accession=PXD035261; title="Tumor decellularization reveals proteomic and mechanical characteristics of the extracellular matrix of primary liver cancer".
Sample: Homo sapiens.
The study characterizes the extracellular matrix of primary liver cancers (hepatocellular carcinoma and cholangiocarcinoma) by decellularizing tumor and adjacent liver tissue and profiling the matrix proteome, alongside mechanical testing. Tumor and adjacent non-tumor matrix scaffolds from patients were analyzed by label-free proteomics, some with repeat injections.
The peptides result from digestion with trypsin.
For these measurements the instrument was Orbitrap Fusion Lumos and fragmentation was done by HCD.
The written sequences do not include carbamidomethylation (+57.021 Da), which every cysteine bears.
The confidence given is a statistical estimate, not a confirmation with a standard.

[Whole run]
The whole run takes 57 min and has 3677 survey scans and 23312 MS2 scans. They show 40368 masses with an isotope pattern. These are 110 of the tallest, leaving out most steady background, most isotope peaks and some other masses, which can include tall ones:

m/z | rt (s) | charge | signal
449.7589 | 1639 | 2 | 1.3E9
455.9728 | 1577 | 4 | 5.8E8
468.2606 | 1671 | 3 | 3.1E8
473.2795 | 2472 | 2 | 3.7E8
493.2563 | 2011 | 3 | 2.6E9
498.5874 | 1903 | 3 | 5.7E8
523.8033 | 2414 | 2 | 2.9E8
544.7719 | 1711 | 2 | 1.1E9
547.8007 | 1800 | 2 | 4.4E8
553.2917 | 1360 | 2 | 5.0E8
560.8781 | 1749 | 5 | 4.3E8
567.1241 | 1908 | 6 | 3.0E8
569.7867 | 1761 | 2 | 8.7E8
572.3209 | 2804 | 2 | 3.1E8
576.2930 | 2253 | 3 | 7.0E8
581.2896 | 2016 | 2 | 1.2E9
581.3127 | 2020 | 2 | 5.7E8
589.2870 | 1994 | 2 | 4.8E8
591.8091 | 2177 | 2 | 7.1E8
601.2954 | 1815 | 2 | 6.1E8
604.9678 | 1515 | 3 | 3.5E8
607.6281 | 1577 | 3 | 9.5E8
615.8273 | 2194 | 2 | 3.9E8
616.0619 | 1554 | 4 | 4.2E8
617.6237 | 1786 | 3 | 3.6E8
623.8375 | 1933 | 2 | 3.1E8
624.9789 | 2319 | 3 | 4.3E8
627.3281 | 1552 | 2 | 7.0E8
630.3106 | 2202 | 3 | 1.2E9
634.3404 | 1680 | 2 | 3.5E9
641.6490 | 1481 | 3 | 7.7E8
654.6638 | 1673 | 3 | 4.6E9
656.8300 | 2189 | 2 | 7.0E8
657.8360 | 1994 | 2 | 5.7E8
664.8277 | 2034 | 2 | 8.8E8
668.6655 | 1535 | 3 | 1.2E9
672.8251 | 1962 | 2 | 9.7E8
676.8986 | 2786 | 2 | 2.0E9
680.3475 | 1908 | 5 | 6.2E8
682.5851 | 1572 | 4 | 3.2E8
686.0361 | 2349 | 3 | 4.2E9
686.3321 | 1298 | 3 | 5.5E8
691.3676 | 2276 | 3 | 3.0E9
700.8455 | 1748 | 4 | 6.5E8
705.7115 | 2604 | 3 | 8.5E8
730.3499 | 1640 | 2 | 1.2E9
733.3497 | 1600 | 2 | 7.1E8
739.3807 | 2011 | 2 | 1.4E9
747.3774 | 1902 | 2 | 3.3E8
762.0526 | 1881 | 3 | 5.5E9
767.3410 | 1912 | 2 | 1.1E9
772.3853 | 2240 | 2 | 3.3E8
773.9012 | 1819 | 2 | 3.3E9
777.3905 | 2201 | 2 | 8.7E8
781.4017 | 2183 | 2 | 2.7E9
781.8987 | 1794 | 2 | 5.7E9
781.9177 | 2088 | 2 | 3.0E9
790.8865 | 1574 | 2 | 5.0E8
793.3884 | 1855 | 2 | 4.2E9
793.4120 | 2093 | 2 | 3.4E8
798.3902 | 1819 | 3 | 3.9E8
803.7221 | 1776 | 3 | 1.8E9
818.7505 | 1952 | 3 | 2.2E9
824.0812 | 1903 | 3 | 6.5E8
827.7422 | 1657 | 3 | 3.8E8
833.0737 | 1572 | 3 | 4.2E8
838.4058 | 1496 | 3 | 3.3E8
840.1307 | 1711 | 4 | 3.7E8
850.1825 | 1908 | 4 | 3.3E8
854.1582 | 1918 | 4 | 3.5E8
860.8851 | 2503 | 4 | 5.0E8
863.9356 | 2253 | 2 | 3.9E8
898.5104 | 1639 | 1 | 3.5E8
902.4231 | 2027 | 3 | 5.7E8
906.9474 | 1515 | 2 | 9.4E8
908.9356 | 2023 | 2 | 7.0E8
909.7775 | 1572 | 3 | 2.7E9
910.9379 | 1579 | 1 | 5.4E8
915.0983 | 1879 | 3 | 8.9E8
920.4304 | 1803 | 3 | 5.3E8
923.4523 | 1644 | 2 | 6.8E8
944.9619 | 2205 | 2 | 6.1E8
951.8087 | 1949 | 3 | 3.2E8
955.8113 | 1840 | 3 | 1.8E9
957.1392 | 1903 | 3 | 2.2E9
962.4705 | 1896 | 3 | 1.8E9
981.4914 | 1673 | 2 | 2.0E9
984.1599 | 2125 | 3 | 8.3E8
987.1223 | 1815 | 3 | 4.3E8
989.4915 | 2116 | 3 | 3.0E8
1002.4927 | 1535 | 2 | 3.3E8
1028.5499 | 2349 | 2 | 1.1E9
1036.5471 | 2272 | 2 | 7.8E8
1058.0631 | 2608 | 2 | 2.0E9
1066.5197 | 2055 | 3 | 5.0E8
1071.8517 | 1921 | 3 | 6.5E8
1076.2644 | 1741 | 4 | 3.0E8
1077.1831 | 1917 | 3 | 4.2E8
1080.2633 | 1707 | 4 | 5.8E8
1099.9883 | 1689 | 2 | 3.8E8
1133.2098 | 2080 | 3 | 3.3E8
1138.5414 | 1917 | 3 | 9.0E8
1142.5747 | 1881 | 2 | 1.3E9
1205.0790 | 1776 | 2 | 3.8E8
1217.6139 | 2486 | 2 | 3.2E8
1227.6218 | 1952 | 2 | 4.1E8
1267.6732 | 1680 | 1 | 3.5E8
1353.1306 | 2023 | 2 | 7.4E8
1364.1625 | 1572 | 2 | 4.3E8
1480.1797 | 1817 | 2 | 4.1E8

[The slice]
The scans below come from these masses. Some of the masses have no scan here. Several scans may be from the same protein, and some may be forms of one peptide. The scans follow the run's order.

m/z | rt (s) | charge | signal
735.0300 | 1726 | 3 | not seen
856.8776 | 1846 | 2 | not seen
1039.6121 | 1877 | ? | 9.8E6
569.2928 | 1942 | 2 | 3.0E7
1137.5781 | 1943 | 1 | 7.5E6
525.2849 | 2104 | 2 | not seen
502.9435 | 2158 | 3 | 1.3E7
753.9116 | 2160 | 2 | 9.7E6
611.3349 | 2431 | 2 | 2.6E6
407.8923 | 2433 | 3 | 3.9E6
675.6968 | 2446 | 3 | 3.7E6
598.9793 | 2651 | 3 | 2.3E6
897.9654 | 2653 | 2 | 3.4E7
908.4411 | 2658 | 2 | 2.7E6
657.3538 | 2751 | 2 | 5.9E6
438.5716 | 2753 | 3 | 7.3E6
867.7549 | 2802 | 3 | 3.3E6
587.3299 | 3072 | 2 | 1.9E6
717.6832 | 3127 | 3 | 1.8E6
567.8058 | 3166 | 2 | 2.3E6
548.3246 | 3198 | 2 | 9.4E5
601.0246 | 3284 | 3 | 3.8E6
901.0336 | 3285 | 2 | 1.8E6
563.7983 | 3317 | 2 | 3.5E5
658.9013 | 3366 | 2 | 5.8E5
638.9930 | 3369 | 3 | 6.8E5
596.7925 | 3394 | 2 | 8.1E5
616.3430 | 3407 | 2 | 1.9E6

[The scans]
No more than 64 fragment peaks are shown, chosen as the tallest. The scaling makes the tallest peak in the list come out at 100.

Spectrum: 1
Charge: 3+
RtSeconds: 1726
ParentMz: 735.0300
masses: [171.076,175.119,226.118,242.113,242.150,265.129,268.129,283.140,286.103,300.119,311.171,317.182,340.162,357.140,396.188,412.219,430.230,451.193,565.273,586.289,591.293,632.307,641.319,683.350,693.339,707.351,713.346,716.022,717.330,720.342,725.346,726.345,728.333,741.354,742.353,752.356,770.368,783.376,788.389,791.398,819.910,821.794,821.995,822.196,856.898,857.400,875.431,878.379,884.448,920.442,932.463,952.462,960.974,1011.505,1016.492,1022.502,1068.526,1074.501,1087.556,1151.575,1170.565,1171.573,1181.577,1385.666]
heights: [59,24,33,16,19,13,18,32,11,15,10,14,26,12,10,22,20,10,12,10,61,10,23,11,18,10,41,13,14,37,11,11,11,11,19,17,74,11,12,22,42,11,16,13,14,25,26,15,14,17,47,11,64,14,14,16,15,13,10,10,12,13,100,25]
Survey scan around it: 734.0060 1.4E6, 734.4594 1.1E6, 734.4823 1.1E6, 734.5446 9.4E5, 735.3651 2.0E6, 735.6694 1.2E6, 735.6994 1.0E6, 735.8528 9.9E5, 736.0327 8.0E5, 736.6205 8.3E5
Assigned peaks: 317.182 y3, 430.230 y4, 713.346 y7, 770.368 y8, 1011.505 y10, 1068.526 y11, 1181.577 y12, 591.293 y12(2+), 1385.666 y14, 693.339 y14(2+), 791.398 y16(2+), 819.910 y17(2+), 932.463 y19(2+), 960.974 y20(2+), 716.022 y22(3+), 283.140 b3, 340.162 b4, 565.273 b6, 875.431 b10, 1022.502 b11, 412.219 y4-18, 952.462 y20-17(2+), 1016.492 y21-17(2+), 265.129 b3-18, 171.076 int. P[Oxidation]G, 226.118 int. PQ, 242.150 int. P[Oxidation]K, 311.171 int. GPVG
Match: GPQGPQGPVGFP[Oxidation]GP[Oxidation]KGP[Oxidation]P[Oxidation]GP[Oxidation]P[Oxidation]GK, moderate, 75%; something unlisted, very low, 25%
Source protein: Collagen alpha-1(XI) chain (COL11A1, P12107), if the peptide is right

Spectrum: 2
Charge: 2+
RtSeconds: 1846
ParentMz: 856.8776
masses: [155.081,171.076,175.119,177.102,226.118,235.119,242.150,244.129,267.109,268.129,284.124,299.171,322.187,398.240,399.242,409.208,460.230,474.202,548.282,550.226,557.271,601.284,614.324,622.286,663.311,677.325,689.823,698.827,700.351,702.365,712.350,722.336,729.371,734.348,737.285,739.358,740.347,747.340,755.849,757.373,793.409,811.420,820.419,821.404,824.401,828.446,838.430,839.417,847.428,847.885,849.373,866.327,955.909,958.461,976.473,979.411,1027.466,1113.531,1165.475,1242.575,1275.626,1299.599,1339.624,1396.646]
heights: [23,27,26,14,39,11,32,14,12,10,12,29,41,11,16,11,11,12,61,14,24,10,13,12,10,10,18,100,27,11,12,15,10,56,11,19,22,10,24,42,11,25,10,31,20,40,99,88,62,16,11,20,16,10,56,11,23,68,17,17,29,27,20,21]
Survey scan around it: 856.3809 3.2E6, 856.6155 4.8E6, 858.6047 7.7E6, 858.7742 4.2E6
Assigned peaks: 175.119 y1, 322.187 y2, 548.282 y4, 677.325 y5, 734.348 y6, 847.428 y7, 976.473 y8, 1113.531 y9, 557.271 y9(2+), 1242.575 y10, 1299.599 y11, 1396.646 y12, 698.827 y12(2+), 755.849 y13(2+), 737.285 b7, 866.327 b8, 979.411 b9, 1165.475 b11, 958.461 y8-18, 689.823 y12-18(2+), 747.340 y13-17(2+), 155.081 int. PG, 267.109 int. EH, 284.124 int. PGE, 550.226 int. PGEHE, 663.311 int. PGEHEL
Match: SDNPGEHELGEPEFR, very high, 99%
Source protein: Adipocyte enhancer-binding protein 1 (AEBP1, Q8IUX7)

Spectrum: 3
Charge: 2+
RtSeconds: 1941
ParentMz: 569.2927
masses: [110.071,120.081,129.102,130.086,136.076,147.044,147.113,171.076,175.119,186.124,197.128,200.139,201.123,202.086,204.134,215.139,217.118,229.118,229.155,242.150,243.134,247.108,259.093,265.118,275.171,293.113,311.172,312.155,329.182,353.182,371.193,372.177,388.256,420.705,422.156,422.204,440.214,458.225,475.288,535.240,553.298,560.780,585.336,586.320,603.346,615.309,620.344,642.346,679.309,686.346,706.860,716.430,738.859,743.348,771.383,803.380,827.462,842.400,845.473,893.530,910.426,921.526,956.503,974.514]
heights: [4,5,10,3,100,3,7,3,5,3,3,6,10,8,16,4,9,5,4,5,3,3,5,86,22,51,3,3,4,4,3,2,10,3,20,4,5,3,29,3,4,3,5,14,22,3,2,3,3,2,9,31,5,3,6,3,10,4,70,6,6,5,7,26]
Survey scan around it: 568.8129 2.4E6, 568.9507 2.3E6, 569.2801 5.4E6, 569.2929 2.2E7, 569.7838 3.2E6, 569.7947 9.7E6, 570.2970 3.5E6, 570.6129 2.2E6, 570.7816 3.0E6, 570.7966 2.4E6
Assigned peaks: 147.113 y1, 204.134 y2, 275.171 y3, 388.256 y4, 475.288 y5, 603.346 y6, 716.430 y7, 845.473 y8, 974.514 y9, 293.113 b2, 422.156 b3, 535.240 b4, 129.102 y1-18, 130.086 y1-17, 186.124 y2-18, 585.336 y6-18, 586.320 y6-17, 827.462 y8-18, 956.503 y9-18, 265.118 a2, 560.780 parent-17(2+), 201.123 int. SL, 215.139 int. EL-28, 242.150 int. LQ, 243.134 int. EL, 259.093 int. EE, 311.172 int. LQS-18, 329.182 int. LQS, 353.182 int. ELQ-18, 371.193 int. ELQ, 372.177 int. EEL, 458.225 int. ELQS, 136.076 imm(Y)
Match: YEELQSLAGK, very high, 99%
Source protein: Keratin, type II cytoskeletal 8 (KRT8, P05787) (or a close relative)

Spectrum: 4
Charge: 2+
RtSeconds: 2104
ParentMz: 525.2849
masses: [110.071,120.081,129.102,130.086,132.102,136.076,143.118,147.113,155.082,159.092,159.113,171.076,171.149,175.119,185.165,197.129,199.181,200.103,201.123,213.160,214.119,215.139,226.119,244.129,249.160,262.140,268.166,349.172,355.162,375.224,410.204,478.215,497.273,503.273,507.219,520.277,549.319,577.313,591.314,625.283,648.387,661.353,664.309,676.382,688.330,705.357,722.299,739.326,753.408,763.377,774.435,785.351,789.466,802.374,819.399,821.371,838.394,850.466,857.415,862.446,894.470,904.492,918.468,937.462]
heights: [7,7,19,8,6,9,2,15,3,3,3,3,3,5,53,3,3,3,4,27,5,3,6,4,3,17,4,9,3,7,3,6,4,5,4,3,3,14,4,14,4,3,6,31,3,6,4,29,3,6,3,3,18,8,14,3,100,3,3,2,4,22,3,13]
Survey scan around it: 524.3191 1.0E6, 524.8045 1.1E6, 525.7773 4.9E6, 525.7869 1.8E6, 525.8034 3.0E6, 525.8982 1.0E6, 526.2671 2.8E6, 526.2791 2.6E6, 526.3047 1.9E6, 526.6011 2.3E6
Assigned peaks: 132.102 y1, 244.129 b2, 520.277 b4, 591.314 b5, 705.357 b6, 819.399 b7, 410.204 b7(2+), 918.468 b8, 213.160 y2-18, 226.119 b2-18, 688.330 b6-17, 802.374 b7-17, 136.076 imm(Y)
Match: KDLYANNVL, high, 90%
Source protein: Actin, aortic smooth muscle (ACTA2, P62736) (or a close relative)

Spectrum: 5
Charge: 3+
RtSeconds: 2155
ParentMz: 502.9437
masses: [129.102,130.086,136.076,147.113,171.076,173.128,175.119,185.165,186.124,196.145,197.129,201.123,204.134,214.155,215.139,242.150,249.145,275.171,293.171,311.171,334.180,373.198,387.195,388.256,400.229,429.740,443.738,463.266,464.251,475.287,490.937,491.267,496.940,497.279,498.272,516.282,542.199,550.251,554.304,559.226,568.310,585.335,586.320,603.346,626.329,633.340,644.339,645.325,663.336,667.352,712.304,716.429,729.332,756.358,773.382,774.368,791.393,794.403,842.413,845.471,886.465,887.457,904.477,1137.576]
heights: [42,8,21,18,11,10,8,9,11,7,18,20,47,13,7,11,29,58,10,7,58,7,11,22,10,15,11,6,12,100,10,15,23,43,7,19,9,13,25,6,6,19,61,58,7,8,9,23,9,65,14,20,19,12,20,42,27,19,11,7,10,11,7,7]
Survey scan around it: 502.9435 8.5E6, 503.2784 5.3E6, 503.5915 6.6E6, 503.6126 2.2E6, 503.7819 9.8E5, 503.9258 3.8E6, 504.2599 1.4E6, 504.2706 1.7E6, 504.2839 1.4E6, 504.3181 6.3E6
Relative to scan 3, this peptide measures about 369.24 Da heavier. Shared peaks include scan 3's y1, y2, y3, y4, y5, y6, y7 and y8. Moved by the same mass: that scan's b3 to 791.393 (b6 here), b4 to 904.477 (b7 here).
Assigned peaks: 147.113 y1, 204.134 y2, 275.171 y3, 388.256 y4, 475.287 y5, 603.346 y6, 716.429 y7, 845.471 y8, 1137.576 y10, 633.340 y11(2+), 242.150 b2, 791.393 b6, 904.477 b7, 129.102 y1-18, 130.086 y1-17, 186.124 y2-18, 585.335 y6-18, 586.320 y6-17, 293.171 y6-18(2+), 516.282 b4-17, 644.339 b5-18, 645.325 b5-17, 773.382 b6-18, 774.368 b6-17, 387.195 b6-18(2+), 886.465 b7-18, 887.457 b7-17, 443.738 b7-18(2+), 214.155 a2, 496.940 parent-18(3+), 173.128 int. SL-28, 201.123 int. SL, 550.251 int. KYEE, 136.076 imm(Y)
Match: QIKYEELQSLAGK, very high, 99%
Source protein: Keratin, type II cytoskeletal 8 (KRT8, P05787) (or a close relative)

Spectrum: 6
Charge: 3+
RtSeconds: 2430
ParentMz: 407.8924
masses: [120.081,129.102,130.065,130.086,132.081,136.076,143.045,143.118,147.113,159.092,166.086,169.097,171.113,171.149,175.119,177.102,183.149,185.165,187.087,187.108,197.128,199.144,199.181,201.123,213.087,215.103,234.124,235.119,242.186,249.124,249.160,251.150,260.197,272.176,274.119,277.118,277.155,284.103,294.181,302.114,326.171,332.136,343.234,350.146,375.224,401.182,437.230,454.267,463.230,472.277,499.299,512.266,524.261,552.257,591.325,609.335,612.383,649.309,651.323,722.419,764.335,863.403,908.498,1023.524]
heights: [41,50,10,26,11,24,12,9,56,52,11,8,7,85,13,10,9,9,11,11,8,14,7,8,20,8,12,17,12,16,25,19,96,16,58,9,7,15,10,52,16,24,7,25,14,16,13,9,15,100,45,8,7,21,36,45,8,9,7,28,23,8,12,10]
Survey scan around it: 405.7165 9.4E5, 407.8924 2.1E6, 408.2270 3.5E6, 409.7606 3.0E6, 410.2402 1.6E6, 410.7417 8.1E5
Assigned peaks: 147.113 y1, 260.197 y2, 375.224 y3, 472.277 y4, 609.335 y5, 722.419 y6, 908.498 y7, 1023.524 y8, 512.266 y8(2+), 199.144 b2, 129.102 y1-18, 130.086 y1-17, 242.186 y2-18, 454.267 y4-18, 591.325 y5-18, 171.149 a2, 187.108 int. VD-28, 213.087 int. PD, 215.103 int. VD, 235.119 int. HP, 251.150 int. IH, 274.119 int. DW-28, 302.114 int. DW, 326.171 int. PDL, 350.146 int. HPD, 401.182 int. VDW, 437.230 int. WIH, 463.230 int. IHPD, 552.257 int. DWIH, 159.092 imm(W)
Match: VVDWIHPDLK, very high, 99%
Source protein: Complement factor I (CFI, P05156)

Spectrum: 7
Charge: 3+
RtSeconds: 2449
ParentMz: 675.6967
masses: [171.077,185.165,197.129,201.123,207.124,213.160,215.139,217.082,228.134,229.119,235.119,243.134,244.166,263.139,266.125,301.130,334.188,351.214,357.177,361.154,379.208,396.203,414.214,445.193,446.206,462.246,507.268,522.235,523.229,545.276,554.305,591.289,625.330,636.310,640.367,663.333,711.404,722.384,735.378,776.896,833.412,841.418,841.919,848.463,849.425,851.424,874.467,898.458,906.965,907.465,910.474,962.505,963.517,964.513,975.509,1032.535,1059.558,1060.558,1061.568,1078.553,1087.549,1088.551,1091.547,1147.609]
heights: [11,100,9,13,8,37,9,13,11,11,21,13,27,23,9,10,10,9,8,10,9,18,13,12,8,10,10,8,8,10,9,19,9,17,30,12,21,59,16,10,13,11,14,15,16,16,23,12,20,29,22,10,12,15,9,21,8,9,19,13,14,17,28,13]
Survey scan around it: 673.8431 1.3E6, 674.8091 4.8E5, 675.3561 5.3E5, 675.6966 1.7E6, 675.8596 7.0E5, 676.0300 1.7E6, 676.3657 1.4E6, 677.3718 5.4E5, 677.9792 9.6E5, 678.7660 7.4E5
Assigned peaks: 625.330 y5, 722.384 y6, 851.424 y7, 964.513 y8, 1078.553 y9, 906.965 y16(2+), 963.517 y17(2+), 213.160 b2, 848.463 b8, 1061.568 b10, 243.134 y2-18, 833.412 y7-18, 841.418 y15-18(2+), 841.919 y15-17(2+), 898.458 y16-17(2+), 874.467 b16-17(2+), 185.165 a2, 266.125 int. GAH, 334.188 int. PHV, 357.177 int. QEV, 379.208 int. LGAH, 462.246 int. PHVQ, 591.289 int. PHVQE, 907.465 y16(2+) isotope
Match: VILGAHQEVNLEPHVQEI, high, 90%
Source protein: Plasminogen (PLG, P00747)

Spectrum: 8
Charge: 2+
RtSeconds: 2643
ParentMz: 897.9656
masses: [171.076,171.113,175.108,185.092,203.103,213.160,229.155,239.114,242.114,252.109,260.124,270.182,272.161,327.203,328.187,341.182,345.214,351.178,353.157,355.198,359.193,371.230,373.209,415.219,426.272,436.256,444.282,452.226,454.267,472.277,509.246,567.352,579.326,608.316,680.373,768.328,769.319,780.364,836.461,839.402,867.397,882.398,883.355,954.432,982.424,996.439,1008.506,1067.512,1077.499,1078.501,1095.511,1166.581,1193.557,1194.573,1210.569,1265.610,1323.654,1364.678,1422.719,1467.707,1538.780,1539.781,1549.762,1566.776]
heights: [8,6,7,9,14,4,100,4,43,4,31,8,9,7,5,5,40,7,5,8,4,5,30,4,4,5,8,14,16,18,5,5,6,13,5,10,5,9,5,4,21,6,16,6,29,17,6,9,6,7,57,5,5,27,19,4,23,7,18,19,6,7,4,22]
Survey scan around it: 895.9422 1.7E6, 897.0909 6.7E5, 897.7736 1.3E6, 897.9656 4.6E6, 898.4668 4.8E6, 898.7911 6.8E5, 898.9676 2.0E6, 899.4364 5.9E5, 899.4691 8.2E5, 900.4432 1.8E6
Assigned peaks: 229.155 y2, 579.326 y5, 680.373 y6, 836.461 y8, 1008.506 y10, 1210.569 y12, 1323.654 y13, 1422.719 y14, 203.103 b2, 260.124 b3, 373.209 b4, 472.277 b5, 1467.707 b15, 1566.776 b16, 185.092 b2-18, 242.114 b3-18, 355.198 b4-18, 454.267 b5-18, 567.352 b6-18, 1549.762 b16-17, 175.108 a2, 345.214 a4, 444.282 a5, 1538.780 a16, 171.113 int. GI, 213.160 int. IV, 239.114 int. TH, 252.109 int. HN, 270.182 int. GIV, 272.161 int. TGI, 328.187 int. VLD, 351.178 int. HNV, 353.157 int. THN, 371.230 int. TGIV, 415.219 int. VLDS, 452.226 int. VTHN, 1539.781 a16 isotope
Match: TTGIVLDSGDGVTHNVPI, very high, 99%
Source protein: Actin, aortic smooth muscle (ACTA2, P62736) (or a close relative)

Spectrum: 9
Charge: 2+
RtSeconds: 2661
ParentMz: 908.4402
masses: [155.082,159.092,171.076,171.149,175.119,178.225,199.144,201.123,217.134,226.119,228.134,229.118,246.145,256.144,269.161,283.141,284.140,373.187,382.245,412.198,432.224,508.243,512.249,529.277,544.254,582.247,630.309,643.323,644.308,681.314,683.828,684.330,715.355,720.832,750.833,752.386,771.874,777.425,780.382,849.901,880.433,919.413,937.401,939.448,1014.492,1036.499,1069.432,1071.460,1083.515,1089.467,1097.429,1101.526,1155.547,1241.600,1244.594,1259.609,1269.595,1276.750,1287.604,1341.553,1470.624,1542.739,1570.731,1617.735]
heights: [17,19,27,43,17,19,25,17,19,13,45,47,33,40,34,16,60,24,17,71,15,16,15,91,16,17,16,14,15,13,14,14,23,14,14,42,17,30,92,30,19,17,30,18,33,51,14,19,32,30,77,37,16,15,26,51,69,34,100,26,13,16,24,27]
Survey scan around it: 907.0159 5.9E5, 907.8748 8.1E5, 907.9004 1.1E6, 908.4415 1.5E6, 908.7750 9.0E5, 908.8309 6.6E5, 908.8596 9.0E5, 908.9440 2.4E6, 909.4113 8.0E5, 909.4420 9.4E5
Assigned peaks: 246.145 y2, 432.224 y3, 529.277 y4, 715.355 y5, 939.448 y7, 1036.499 y8, 1244.594 y10, 1617.735 y14, 199.144 b2, 643.323 b7, 780.382 b8, 1014.492 b10, 1101.526 b11, 1287.604 b12, 644.308 b12(2+), 1570.731 b14, 849.901 b15(2+), 228.134 y2-18, 229.118 y2-17, 512.249 y4-17, 1155.547 y9-18, 1083.515 b11-18, 1269.595 b12-18, 683.828 b13-18(2+), 171.149 a2, 752.386 a8, 1259.609 a12, 1542.739 a14, 256.144 int. WP-28, 284.140 int. WP, 412.198 int. PWQ, 159.092 imm(W), 684.330 b13-18(2+) isotope
Match: VVGGCVAHPHSWPWQV, very high, 99%
Source protein: Plasminogen (PLG, P00747)

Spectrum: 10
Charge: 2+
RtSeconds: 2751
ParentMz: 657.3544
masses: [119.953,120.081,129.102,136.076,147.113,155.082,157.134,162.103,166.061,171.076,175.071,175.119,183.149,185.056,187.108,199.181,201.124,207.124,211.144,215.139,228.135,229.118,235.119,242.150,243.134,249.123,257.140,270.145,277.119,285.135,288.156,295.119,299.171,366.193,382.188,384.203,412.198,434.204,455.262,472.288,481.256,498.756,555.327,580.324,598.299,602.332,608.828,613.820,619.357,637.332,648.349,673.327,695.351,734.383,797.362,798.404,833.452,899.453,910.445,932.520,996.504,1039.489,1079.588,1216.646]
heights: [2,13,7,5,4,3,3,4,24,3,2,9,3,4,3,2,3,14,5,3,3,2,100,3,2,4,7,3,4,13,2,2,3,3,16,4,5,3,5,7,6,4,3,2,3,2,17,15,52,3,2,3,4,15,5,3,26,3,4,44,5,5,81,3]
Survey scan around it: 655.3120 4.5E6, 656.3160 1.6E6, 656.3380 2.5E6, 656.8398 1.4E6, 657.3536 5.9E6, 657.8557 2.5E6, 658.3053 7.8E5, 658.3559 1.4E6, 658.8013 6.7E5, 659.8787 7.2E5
Assigned peaks: 175.119 y1, 472.288 y4, 619.357 y5, 734.383 y6, 833.452 y7, 932.520 y8, 1079.588 y9, 1216.646 y10, 608.828 y10(2+), 235.119 b2, 382.188 b3, 481.256 b4, 580.324 b5, 695.351 b6, 455.262 y4-17, 602.332 y5-17, 207.124 a2, 648.349 parent-18(2+), 183.149 int. PL-28, 201.124 int. LS, 211.144 int. PL, 257.140 int. HF-28, 285.135 int. HF, 384.203 int. HFV, 120.081 imm(F)
Match: PHFVVDFPLSR, very high, 99%
Source protein: Inter-alpha-trypsin inhibitor heavy chain H5 (ITIH5, Q86UX2)

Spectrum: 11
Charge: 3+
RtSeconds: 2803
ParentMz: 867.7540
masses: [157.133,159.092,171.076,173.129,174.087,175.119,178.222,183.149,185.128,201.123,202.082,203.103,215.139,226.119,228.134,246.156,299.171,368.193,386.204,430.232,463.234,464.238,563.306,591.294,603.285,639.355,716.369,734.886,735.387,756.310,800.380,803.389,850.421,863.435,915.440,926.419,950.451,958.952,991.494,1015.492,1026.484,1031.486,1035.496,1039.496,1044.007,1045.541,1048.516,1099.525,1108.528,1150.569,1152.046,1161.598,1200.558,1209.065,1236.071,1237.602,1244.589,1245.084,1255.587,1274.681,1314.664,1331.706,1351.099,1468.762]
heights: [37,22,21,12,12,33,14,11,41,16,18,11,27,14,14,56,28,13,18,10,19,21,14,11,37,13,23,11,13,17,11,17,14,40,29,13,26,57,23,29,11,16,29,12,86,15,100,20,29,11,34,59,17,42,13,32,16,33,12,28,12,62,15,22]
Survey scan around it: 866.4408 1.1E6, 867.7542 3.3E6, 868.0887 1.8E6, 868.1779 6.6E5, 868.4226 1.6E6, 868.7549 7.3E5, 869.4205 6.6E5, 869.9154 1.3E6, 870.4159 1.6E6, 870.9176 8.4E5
Assigned peaks: 175.119 y1, 246.156 y2, 603.285 y5, 716.369 y6, 863.435 y7, 991.494 y8, 1048.516 y9, 1161.598 y10, 1274.681 y11, 1331.706 y12, 1468.762 y13, 734.886 y13(2+), 915.440 y16(2+), 958.952 y17(2+), 1015.492 y18(2+), 1044.007 y19(2+), 1108.528 y20(2+), 1152.046 y21(2+), 1209.065 y22(2+), 1244.589 y23(2+), 185.128 b2, 299.171 b3, 386.204 b4, 1031.486 y9-17, 1035.496 y19-17(2+), 1099.525 y20-18(2+), 1200.558 y22-17(2+), 1236.071 y23-17(2+), 368.193 b4-18, 157.133 a2, 173.129 int. LS-28, 174.087 int. NS-28, 201.123 int. LS, 202.082 int. NS, 228.134 int. LN, 735.387 y13(2+) isotope, 1245.084 y23(2+) isotope
Match: IANSEGLSSNCHGLLGQFLNQDAR, very high, 99%
Source protein: Inter-alpha-trypsin inhibitor heavy chain H5 (ITIH5, Q86UX2)

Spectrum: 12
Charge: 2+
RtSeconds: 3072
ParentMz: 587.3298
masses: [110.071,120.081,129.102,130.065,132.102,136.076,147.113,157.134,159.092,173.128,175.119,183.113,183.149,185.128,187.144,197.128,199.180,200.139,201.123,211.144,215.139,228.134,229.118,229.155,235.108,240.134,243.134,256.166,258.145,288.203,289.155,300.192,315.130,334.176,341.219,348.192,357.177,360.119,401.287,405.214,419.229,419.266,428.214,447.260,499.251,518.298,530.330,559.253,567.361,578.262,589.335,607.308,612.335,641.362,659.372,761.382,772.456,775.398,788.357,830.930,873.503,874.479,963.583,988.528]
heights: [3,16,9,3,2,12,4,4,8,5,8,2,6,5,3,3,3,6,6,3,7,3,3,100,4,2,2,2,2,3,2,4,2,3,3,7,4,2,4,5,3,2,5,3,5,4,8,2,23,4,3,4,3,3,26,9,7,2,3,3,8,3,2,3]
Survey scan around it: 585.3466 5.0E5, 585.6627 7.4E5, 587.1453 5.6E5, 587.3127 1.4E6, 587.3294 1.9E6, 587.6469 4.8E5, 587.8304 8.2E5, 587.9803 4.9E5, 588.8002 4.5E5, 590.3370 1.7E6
Assigned peaks: 132.102 y1, 229.155 y2, 300.192 y3, 185.128 b2, 348.192 b3, 447.260 b4, 518.298 b5, 589.335 b6, 761.382 b8, 211.144 y2-18, 157.134 a2, 419.266 a4, 315.130 int. AAGD, 334.176 int. AYV, 357.177 int. AGDL, 405.214 int. AYVA, 136.076 imm(Y)
Match: LAYVAAGDLAPI, very high, 99%
Source protein: Ubiquitin-like modifier-activating enzyme 1 (UBA1, P22314)

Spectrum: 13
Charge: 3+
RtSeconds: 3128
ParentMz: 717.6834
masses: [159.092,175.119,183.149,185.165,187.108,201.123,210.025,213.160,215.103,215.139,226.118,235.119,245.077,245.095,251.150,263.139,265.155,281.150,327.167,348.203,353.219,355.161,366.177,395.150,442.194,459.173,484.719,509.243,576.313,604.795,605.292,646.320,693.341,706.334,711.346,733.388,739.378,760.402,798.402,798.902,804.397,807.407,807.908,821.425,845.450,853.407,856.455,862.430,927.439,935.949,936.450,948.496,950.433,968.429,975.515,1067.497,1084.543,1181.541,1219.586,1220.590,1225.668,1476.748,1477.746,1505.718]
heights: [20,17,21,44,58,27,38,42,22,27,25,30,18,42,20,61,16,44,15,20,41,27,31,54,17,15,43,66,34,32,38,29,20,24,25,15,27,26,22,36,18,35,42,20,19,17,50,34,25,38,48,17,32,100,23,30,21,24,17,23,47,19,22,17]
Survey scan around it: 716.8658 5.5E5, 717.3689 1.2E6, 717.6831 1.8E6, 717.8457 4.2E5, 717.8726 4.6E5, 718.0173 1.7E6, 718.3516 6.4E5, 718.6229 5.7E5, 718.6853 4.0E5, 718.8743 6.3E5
Assigned peaks: 281.150 y2, 646.320 y5, 856.455 y7, 1084.543 y9, 395.150 b3, 605.292 b5, 706.334 b6, 853.407 b7, 968.429 b8, 484.719 b8(2+), 1067.497 b9, 1181.541 b10, 1505.718 b13, 935.949 b16(2+), 263.139 y2-18, 821.425 y14-18(2+), 927.439 b16-17(2+), 348.203 int. HPL, 366.177 int. HLD, 576.313 int. PLHLD, 739.378 int. PLHLDY, 936.450 b16(2+) isotope
Match: CPHPLTFDVNNPLHLDYV, very high, 99%
Source protein: Ubiquitin-like modifier-activating enzyme 1 (UBA1, P22314)

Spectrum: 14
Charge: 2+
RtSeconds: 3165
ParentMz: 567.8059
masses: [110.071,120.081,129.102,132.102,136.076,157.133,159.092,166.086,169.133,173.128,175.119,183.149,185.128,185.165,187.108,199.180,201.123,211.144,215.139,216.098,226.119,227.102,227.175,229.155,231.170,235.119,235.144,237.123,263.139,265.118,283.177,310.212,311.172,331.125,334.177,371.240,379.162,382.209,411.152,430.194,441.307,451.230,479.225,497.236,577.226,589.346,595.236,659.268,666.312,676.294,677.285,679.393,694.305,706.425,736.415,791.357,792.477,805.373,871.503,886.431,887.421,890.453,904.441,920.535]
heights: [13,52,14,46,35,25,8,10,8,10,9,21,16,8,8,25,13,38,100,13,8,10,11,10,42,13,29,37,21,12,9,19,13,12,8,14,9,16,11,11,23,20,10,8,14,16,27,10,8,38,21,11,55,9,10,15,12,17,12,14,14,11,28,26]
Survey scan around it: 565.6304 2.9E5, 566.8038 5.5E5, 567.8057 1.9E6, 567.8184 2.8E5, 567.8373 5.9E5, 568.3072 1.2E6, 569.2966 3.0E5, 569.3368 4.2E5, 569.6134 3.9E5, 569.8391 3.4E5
Assigned peaks: 132.102 y1, 231.170 y2, 441.307 y4, 265.118 b2, 379.162 b3, 595.236 b5, 694.305 b6, 791.357 b7, 904.441 b8, 577.226 b5-18, 676.294 b6-18, 886.431 b8-18, 887.421 b8-17, 237.123 a2, 666.312 a6, 310.212 int. VPL, 331.125 int. NTD, 430.194 int. NTDV, 136.076 imm(Y)
Match: TYNTDVPLVL, very high, 99%
Source protein: UTP--glucose-1-phosphate uridylyltransferase (UGP2, Q16851)

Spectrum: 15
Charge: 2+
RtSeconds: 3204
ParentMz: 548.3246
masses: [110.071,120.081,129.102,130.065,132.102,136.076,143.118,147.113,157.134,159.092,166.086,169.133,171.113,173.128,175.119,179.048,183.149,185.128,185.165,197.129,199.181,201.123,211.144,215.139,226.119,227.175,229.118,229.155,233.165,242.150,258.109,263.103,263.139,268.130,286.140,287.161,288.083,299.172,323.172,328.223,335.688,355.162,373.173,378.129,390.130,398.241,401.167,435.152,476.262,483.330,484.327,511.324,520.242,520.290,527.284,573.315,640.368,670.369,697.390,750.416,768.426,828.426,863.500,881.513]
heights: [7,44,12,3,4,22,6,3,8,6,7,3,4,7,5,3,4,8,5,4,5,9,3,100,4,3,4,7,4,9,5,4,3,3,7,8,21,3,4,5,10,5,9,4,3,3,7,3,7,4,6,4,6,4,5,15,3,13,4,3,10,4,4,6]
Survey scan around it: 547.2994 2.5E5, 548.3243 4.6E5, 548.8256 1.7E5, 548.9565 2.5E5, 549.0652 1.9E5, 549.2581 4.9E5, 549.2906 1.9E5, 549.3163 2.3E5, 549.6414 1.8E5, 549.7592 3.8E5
Assigned peaks: 215.139 y2, 328.223 y3, 185.128 b2, 242.150 b3, 511.324 b6, 640.368 b7, 768.426 b8, 881.513 b9, 197.129 y2-18, 750.416 b8-18, 863.500 b9-18, 157.134 a2, 483.330 a6, 268.130 int. GVE-18, 286.140 int. GVE
Match: ALGLGVEQLPV, very high, 99%
Source protein: Fatty acid synthase (FASN, P49327)

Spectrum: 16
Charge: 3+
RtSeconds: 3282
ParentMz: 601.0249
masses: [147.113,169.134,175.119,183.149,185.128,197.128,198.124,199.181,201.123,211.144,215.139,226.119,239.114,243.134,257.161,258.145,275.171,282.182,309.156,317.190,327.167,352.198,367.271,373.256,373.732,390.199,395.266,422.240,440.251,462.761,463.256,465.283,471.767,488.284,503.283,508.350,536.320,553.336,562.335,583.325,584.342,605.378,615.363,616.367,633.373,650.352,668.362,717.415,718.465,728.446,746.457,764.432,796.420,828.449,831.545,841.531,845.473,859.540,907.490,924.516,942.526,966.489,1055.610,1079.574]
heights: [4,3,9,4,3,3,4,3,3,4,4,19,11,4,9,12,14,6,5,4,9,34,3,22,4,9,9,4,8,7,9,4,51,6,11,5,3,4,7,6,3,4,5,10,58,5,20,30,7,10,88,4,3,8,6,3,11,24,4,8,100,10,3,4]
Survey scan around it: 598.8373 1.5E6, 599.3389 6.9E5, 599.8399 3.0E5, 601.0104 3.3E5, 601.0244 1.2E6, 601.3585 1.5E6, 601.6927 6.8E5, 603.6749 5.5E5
Assigned peaks: 147.113 y1, 275.171 y2, 390.199 y3, 503.283 y4, 616.367 y5, 717.415 y6, 845.473 y7, 942.526 y8, 471.767 y8(2+), 1055.610 y9, 239.114 b2, 352.198 b3, 562.335 b5, 633.373 b6, 317.190 b6(2+), 746.457 b7, 373.732 b7(2+), 859.540 b8, 257.161 y2-18, 258.145 y2-17, 828.449 y7-17, 924.516 y8-18, 462.761 y8-18(2+), 463.256 y8-17(2+), 615.363 b6-18, 728.446 b7-18, 841.531 b8-18, 584.342 b11-18(2+), 605.378 a6, 718.465 a7, 831.545 a8, 183.149 int. LP-28, 185.128 int. LA, 197.128 int. TL-18, 198.124 int. PQ-28, 211.144 int. LP, 215.139 int. TL, 226.119 int. PQ, 282.182 int. PLA, 309.156 int. PQT-18, 327.167 int. PQT, 395.266 int. LPLA, 440.251 int. LPQT, 508.350 int. PLALL, 553.336 int. PQTLL, 668.362 int. PQTLLD
Match: THLPLALLPQTLLDQK, very high, 99%
Source protein: Sulfotransferase 1A1 (SULT1A1, P50225) (or a close relative)

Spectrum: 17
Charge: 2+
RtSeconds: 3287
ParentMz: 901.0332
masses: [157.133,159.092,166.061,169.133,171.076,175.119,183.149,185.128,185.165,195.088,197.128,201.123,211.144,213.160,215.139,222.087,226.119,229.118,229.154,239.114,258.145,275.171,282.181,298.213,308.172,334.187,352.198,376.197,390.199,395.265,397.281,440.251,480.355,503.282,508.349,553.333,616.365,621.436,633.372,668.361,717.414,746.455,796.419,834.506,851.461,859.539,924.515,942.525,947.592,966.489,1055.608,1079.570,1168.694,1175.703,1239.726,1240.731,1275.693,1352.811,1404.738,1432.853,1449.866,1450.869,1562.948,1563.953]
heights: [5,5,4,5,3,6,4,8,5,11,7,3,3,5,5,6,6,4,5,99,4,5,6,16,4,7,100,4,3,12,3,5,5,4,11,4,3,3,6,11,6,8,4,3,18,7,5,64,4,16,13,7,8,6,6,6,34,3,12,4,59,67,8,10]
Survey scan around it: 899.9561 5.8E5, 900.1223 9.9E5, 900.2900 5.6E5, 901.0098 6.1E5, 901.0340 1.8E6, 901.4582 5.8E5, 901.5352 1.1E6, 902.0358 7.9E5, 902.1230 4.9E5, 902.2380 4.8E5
The same neutral mass as scan 16, in a different charge state and at about the same time. Recurring here: scan 16's b8, y2, y3, y4, y5, y6, y8 and y9.
Assigned peaks: 275.171 y2, 390.199 y3, 503.282 y4, 616.365 y5, 717.414 y6, 942.525 y8, 1055.608 y9, 1168.694 y10, 1239.726 y11, 1352.811 y12, 1449.866 y13, 1562.948 y14, 239.114 b2, 352.198 b3, 633.372 b6, 746.455 b7, 859.539 b8, 258.145 y2-17, 924.515 y8-18, 1432.853 y13-17, 334.187 b3-18, 157.133 int. LA-28, 183.149 int. LP-28, 185.128 int. LA, 197.128 int. TL-18, 201.123 int. LD-28, 211.144 int. LP, 215.139 int. TL, 226.119 int. PQ, 229.118 int. LD, 282.181 int. PLA, 298.213 int. LAL, 395.265 int. LPLA, 440.251 int. LPQT, 508.349 int. PLALL, 553.333 int. PQTLL, 668.361 int. PQTLLD, 1240.731 y11 isotope, 1450.869 y13 isotope, 1563.953 y14 isotope
Match: THLPLALLPQTLLDQK, very high, 99%
Source protein: Sulfotransferase 1A1 (SULT1A1, P50225) (or a close relative)

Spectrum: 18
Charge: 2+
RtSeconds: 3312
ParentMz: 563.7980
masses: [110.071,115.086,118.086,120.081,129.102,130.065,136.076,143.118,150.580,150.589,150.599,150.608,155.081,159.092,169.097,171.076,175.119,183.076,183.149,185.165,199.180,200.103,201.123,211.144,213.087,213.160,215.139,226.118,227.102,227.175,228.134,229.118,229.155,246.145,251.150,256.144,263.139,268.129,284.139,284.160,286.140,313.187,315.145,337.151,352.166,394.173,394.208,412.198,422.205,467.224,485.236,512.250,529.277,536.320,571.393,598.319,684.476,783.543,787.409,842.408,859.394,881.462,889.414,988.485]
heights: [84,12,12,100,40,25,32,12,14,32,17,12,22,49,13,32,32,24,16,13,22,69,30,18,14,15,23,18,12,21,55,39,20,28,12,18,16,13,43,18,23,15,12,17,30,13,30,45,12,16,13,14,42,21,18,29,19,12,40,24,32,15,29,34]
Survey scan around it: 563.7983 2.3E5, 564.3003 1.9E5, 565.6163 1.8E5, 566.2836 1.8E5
Assigned peaks: 118.086 y1, 246.145 y2, 529.277 y4, 200.103 b2, 313.187 b3, 485.236 b5, 598.319 b6, 228.134 y2-18, 229.118 y2-17, 512.250 y4-17, 183.076 b2-17, 467.224 b5-18, 286.140 int. LGD, 412.198 int. PWQ, 159.092 imm(W)
Match: AQLGDLPWQV, very high, 99%
Source protein: Complement factor I (CFI, P05156)

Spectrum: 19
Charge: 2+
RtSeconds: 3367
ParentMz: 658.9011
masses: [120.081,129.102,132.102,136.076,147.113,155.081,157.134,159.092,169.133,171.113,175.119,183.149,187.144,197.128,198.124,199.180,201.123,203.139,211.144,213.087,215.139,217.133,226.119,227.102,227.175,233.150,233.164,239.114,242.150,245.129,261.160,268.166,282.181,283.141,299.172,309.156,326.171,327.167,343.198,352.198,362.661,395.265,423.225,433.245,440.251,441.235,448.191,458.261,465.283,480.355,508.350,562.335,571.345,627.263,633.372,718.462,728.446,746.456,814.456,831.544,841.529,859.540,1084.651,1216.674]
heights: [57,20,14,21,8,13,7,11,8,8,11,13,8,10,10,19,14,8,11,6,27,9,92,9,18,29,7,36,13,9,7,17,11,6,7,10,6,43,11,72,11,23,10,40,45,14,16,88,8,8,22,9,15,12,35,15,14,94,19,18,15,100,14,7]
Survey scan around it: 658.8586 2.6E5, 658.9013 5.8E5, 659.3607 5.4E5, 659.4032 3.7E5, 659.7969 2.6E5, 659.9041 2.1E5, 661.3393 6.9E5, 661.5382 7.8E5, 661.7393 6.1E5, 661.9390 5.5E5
Compared with scan 17, the neutral mass is about 484.26 Da lighter. Shared peaks include scan 17's b2, b3, b6, b7 and b8. Shifted by that mass: that scan's y5 to 132.102 (y1 here), y6 to 233.150 (y2 here), y8 to 458.261 (y4 here), y9 to 571.345 (y5 here).
Assigned peaks: 132.102 y1, 233.150 y2, 458.261 y4, 571.345 y5, 239.114 b2, 352.198 b3, 562.335 b5, 633.372 b6, 746.456 b7, 859.540 b8, 1084.651 b10, 215.139 y2-18, 343.198 y3-18, 440.251 y4-18, 441.235 y4-17, 728.446 b7-18, 841.529 b8-18, 718.462 a7, 831.544 a8, 183.149 int. LP-28, 198.124 int. PQ-28, 199.180 int. LL-28, 211.144 int. LP, 226.119 int. PQ, 227.175 int. LL, 282.181 int. PLA, 309.156 int. PQT-18, 327.167 int. PQT, 395.265 int. LPLA, 508.350 int. PLALL
Match: THLPLALLPQTL, very high, 99%
Source protein: Sulfotransferase 1A1 (SULT1A1, P50225) (or a close relative)

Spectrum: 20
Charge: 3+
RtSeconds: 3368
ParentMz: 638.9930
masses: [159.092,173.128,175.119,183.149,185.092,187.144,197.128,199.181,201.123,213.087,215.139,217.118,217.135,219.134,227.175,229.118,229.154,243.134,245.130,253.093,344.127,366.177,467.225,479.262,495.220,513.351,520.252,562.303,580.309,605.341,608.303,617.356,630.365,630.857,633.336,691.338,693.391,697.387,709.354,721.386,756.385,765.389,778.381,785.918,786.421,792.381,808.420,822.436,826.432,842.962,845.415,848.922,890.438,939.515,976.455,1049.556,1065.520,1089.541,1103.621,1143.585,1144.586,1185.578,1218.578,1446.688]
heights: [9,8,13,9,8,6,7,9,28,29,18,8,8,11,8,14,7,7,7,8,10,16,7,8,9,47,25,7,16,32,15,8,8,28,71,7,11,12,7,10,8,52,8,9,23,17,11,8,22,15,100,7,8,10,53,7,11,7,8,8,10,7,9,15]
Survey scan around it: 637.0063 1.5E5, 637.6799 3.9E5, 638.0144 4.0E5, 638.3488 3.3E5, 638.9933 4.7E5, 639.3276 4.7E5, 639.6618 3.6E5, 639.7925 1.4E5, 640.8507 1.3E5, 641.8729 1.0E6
Assigned peaks: 219.134 y2, 697.387 y6, 826.432 y7, 939.515 y8, 1185.578 y10, 520.252 b4, 633.336 b5, 845.415 b7, 976.455 b8, 1089.541 b9, 1218.578 b10, 1446.688 b12, 792.381 b13(2+), 848.922 b14(2+), 201.123 y2-18, 808.420 y7-18, 890.438 b15-18(2+), 605.341 a5, 185.092 int. PD-28, 187.144 int. LT-28, 197.128 int. LT-18, 213.087 int. PD, 215.139 int. LT, 217.135 int. ML-28, 229.118 int. LD, 243.134 int. LE, 245.130 int. ML, 253.093 int. DH, 344.127 int. PDM, 366.177 int. LDH, 467.225 int. DHLT, 479.262 int. LDHL, 495.220 int. ELDH
Match: RFESIPDMLELDHLTV, very high, 99%
Source protein: UTP--glucose-1-phosphate uridylyltransferase (UGP2, Q16851)

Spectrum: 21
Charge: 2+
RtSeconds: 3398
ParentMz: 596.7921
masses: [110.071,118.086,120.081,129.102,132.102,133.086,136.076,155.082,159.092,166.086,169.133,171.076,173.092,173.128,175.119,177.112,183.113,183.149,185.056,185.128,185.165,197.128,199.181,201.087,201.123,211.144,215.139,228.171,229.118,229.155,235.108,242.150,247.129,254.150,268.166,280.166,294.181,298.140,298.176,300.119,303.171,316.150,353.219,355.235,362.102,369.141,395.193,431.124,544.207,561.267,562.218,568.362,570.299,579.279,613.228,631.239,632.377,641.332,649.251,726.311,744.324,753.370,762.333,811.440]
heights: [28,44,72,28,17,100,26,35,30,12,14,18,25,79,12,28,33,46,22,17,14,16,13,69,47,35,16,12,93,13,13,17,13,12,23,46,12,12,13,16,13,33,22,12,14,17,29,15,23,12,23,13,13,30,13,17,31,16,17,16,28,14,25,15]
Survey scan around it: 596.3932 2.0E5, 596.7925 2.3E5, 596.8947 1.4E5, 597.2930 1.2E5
Assigned peaks: 118.086 y1, 247.129 y2, 201.123 b2, 316.150 b3, 562.218 b5, 649.251 b6, 762.333 b7, 229.118 y2-18, 183.113 b2-18, 298.140 b3-18, 544.207 b5-18, 631.239 b6-18, 744.324 b7-18, 173.128 a2, 362.102 int. DMD
Match: SLDMDSIIAEV, very high, 99%
Source protein: Keratin, type II cytoskeletal 8 (KRT8, P05787) (or a close relative)

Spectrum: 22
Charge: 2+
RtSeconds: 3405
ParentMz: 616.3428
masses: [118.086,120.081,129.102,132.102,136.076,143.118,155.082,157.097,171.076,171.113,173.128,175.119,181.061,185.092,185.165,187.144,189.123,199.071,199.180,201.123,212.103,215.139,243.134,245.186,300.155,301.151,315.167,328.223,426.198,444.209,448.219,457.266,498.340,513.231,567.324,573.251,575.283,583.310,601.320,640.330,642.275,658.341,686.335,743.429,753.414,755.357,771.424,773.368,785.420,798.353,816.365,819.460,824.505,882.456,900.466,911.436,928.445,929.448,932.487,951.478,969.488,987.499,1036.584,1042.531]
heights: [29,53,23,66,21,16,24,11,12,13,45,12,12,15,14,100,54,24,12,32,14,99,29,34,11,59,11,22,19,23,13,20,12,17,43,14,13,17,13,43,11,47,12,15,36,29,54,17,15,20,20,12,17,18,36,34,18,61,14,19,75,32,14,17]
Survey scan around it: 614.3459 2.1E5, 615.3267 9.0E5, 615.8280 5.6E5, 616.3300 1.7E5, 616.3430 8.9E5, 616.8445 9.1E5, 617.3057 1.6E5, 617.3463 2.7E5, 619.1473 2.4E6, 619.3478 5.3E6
Assigned peaks: 132.102 y1, 245.186 y2, 215.139 b2, 328.223 b3, 457.266 b4, 601.320 b6, 658.341 b7, 771.424 b8, 900.466 b9, 987.499 b10, 583.310 b6-18, 640.330 b7-18, 753.414 b8-18, 882.456 b9-18, 969.488 b10-18, 187.144 a2, 743.429 a8, 143.118 int. GL-28, 171.113 int. GL, 173.128 int. SI-28, 201.123 int. SI, 243.134 int. LE, 300.155 int. LEG, 315.167 int. GSGL
Match: TLLEGSGLESII, very high, 99%
Source protein: Fatty acid synthase (FASN, P49327) (or a close relative)

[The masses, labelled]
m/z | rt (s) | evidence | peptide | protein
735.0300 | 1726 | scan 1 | GPQGPQGPVGFP[Oxidation]GP[Oxidation]KGP[Oxidation]P[Oxidation]GP[Oxidation]P[Oxidation]GK (uncertain) | COL11A1, if the peptide is right
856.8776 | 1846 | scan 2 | SDNPGEHELGEPEFR | AEBP1
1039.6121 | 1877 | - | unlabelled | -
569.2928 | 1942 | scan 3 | YEELQSLAGK | KRT8 (or a close relative)
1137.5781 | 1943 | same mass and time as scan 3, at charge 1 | YEELQSLAGK | KRT8 (or a close relative)
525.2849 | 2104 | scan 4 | KDLYANNVL | ACTA2 (or a close relative)
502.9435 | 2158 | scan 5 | QIKYEELQSLAGK | KRT8 (or a close relative)
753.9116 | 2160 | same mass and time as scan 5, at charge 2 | QIKYEELQSLAGK | KRT8 (or a close relative)
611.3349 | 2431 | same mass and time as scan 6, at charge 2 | VVDWIHPDLK | CFI
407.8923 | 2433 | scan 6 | VVDWIHPDLK | CFI
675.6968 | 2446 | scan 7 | VILGAHQEVNLEPHVQEI | PLG
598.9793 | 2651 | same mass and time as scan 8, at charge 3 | TTGIVLDSGDGVTHNVPI | ACTA2 (or a close relative)
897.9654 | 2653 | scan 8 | TTGIVLDSGDGVTHNVPI | ACTA2 (or a close relative)
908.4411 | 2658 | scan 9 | VVGGCVAHPHSWPWQV | PLG
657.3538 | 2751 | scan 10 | PHFVVDFPLSR | ITIH5
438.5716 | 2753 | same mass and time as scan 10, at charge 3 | PHFVVDFPLSR | ITIH5
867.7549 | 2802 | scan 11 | IANSEGLSSNCHGLLGQFLNQDAR | ITIH5
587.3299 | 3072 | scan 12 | LAYVAAGDLAPI | UBA1
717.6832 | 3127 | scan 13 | CPHPLTFDVNNPLHLDYV | UBA1
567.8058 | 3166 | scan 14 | TYNTDVPLVL | UGP2
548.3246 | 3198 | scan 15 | ALGLGVEQLPV | FASN
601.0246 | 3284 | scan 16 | THLPLALLPQTLLDQK | SULT1A1 (or a close relative)
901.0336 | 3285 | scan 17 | THLPLALLPQTLLDQK | SULT1A1 (or a close relative)
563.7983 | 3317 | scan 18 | AQLGDLPWQV | CFI
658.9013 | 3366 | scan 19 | THLPLALLPQTL | SULT1A1 (or a close relative)
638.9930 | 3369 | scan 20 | RFESIPDMLELDHLTV | UGP2
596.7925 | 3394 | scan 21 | SLDMDSIIAEV | KRT8 (or a close relative)
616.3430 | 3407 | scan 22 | TLLEGSGLESII | FASN (or a close relative)

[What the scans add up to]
- Scans 3, 5 and 21: 3 peptides of Keratin, type II cytoskeletal 8 (KRT8, P05787). These scans cover residues 253-263 and 283-295 of its 483 residues.
- Scans 4 and 8: 2 peptides of Actin, aortic smooth muscle (ACTA2, P62736). These scans cover residues 150-167 and 293-301 of its 377 residues. Each could also come from a close relative.
- Scans 6 and 18: 2 peptides of Complement factor I (CFI, P05156). These scans cover residues 346-355 and 396-405 of its 583 residues.
- Scans 7 and 9: 2 peptides of Plasminogen (PLG, P00747). These scans cover residues 581-596 and 635-652 of its 810 residues.
- Scans 10 and 11: 2 peptides of Inter-alpha-trypsin inhibitor heavy chain H5 (ITIH5, Q86UX2). These scans cover residues 682-692 and 828-851 of its 942 residues.
- Scans 12 and 13: 2 peptides of Ubiquitin-like modifier-activating enzyme 1 (UBA1, P22314). These scans cover residues 386-397 and 748-765 of its 1058 residues.
- Scans 14 and 20: 2 peptides of UTP--glucose-1-phosphate uridylyltransferase (UGP2, Q16851). These scans cover residues 152-161 and 445-460 of its 508 residues.
- Scans 15 and 22: 2 peptides of Fatty acid synthase (FASN, P49327). These scans cover residues 902-912 and 2483-2494 of its 2511 residues. 1 of the peptides could also come from a close relative.
- Scans 16, 17 and 19: 2 peptides of Sulfotransferase 1A1 (SULT1A1, P50225). These scans cover residues 107-122 of its 295 residues. Each could also come from a close relative.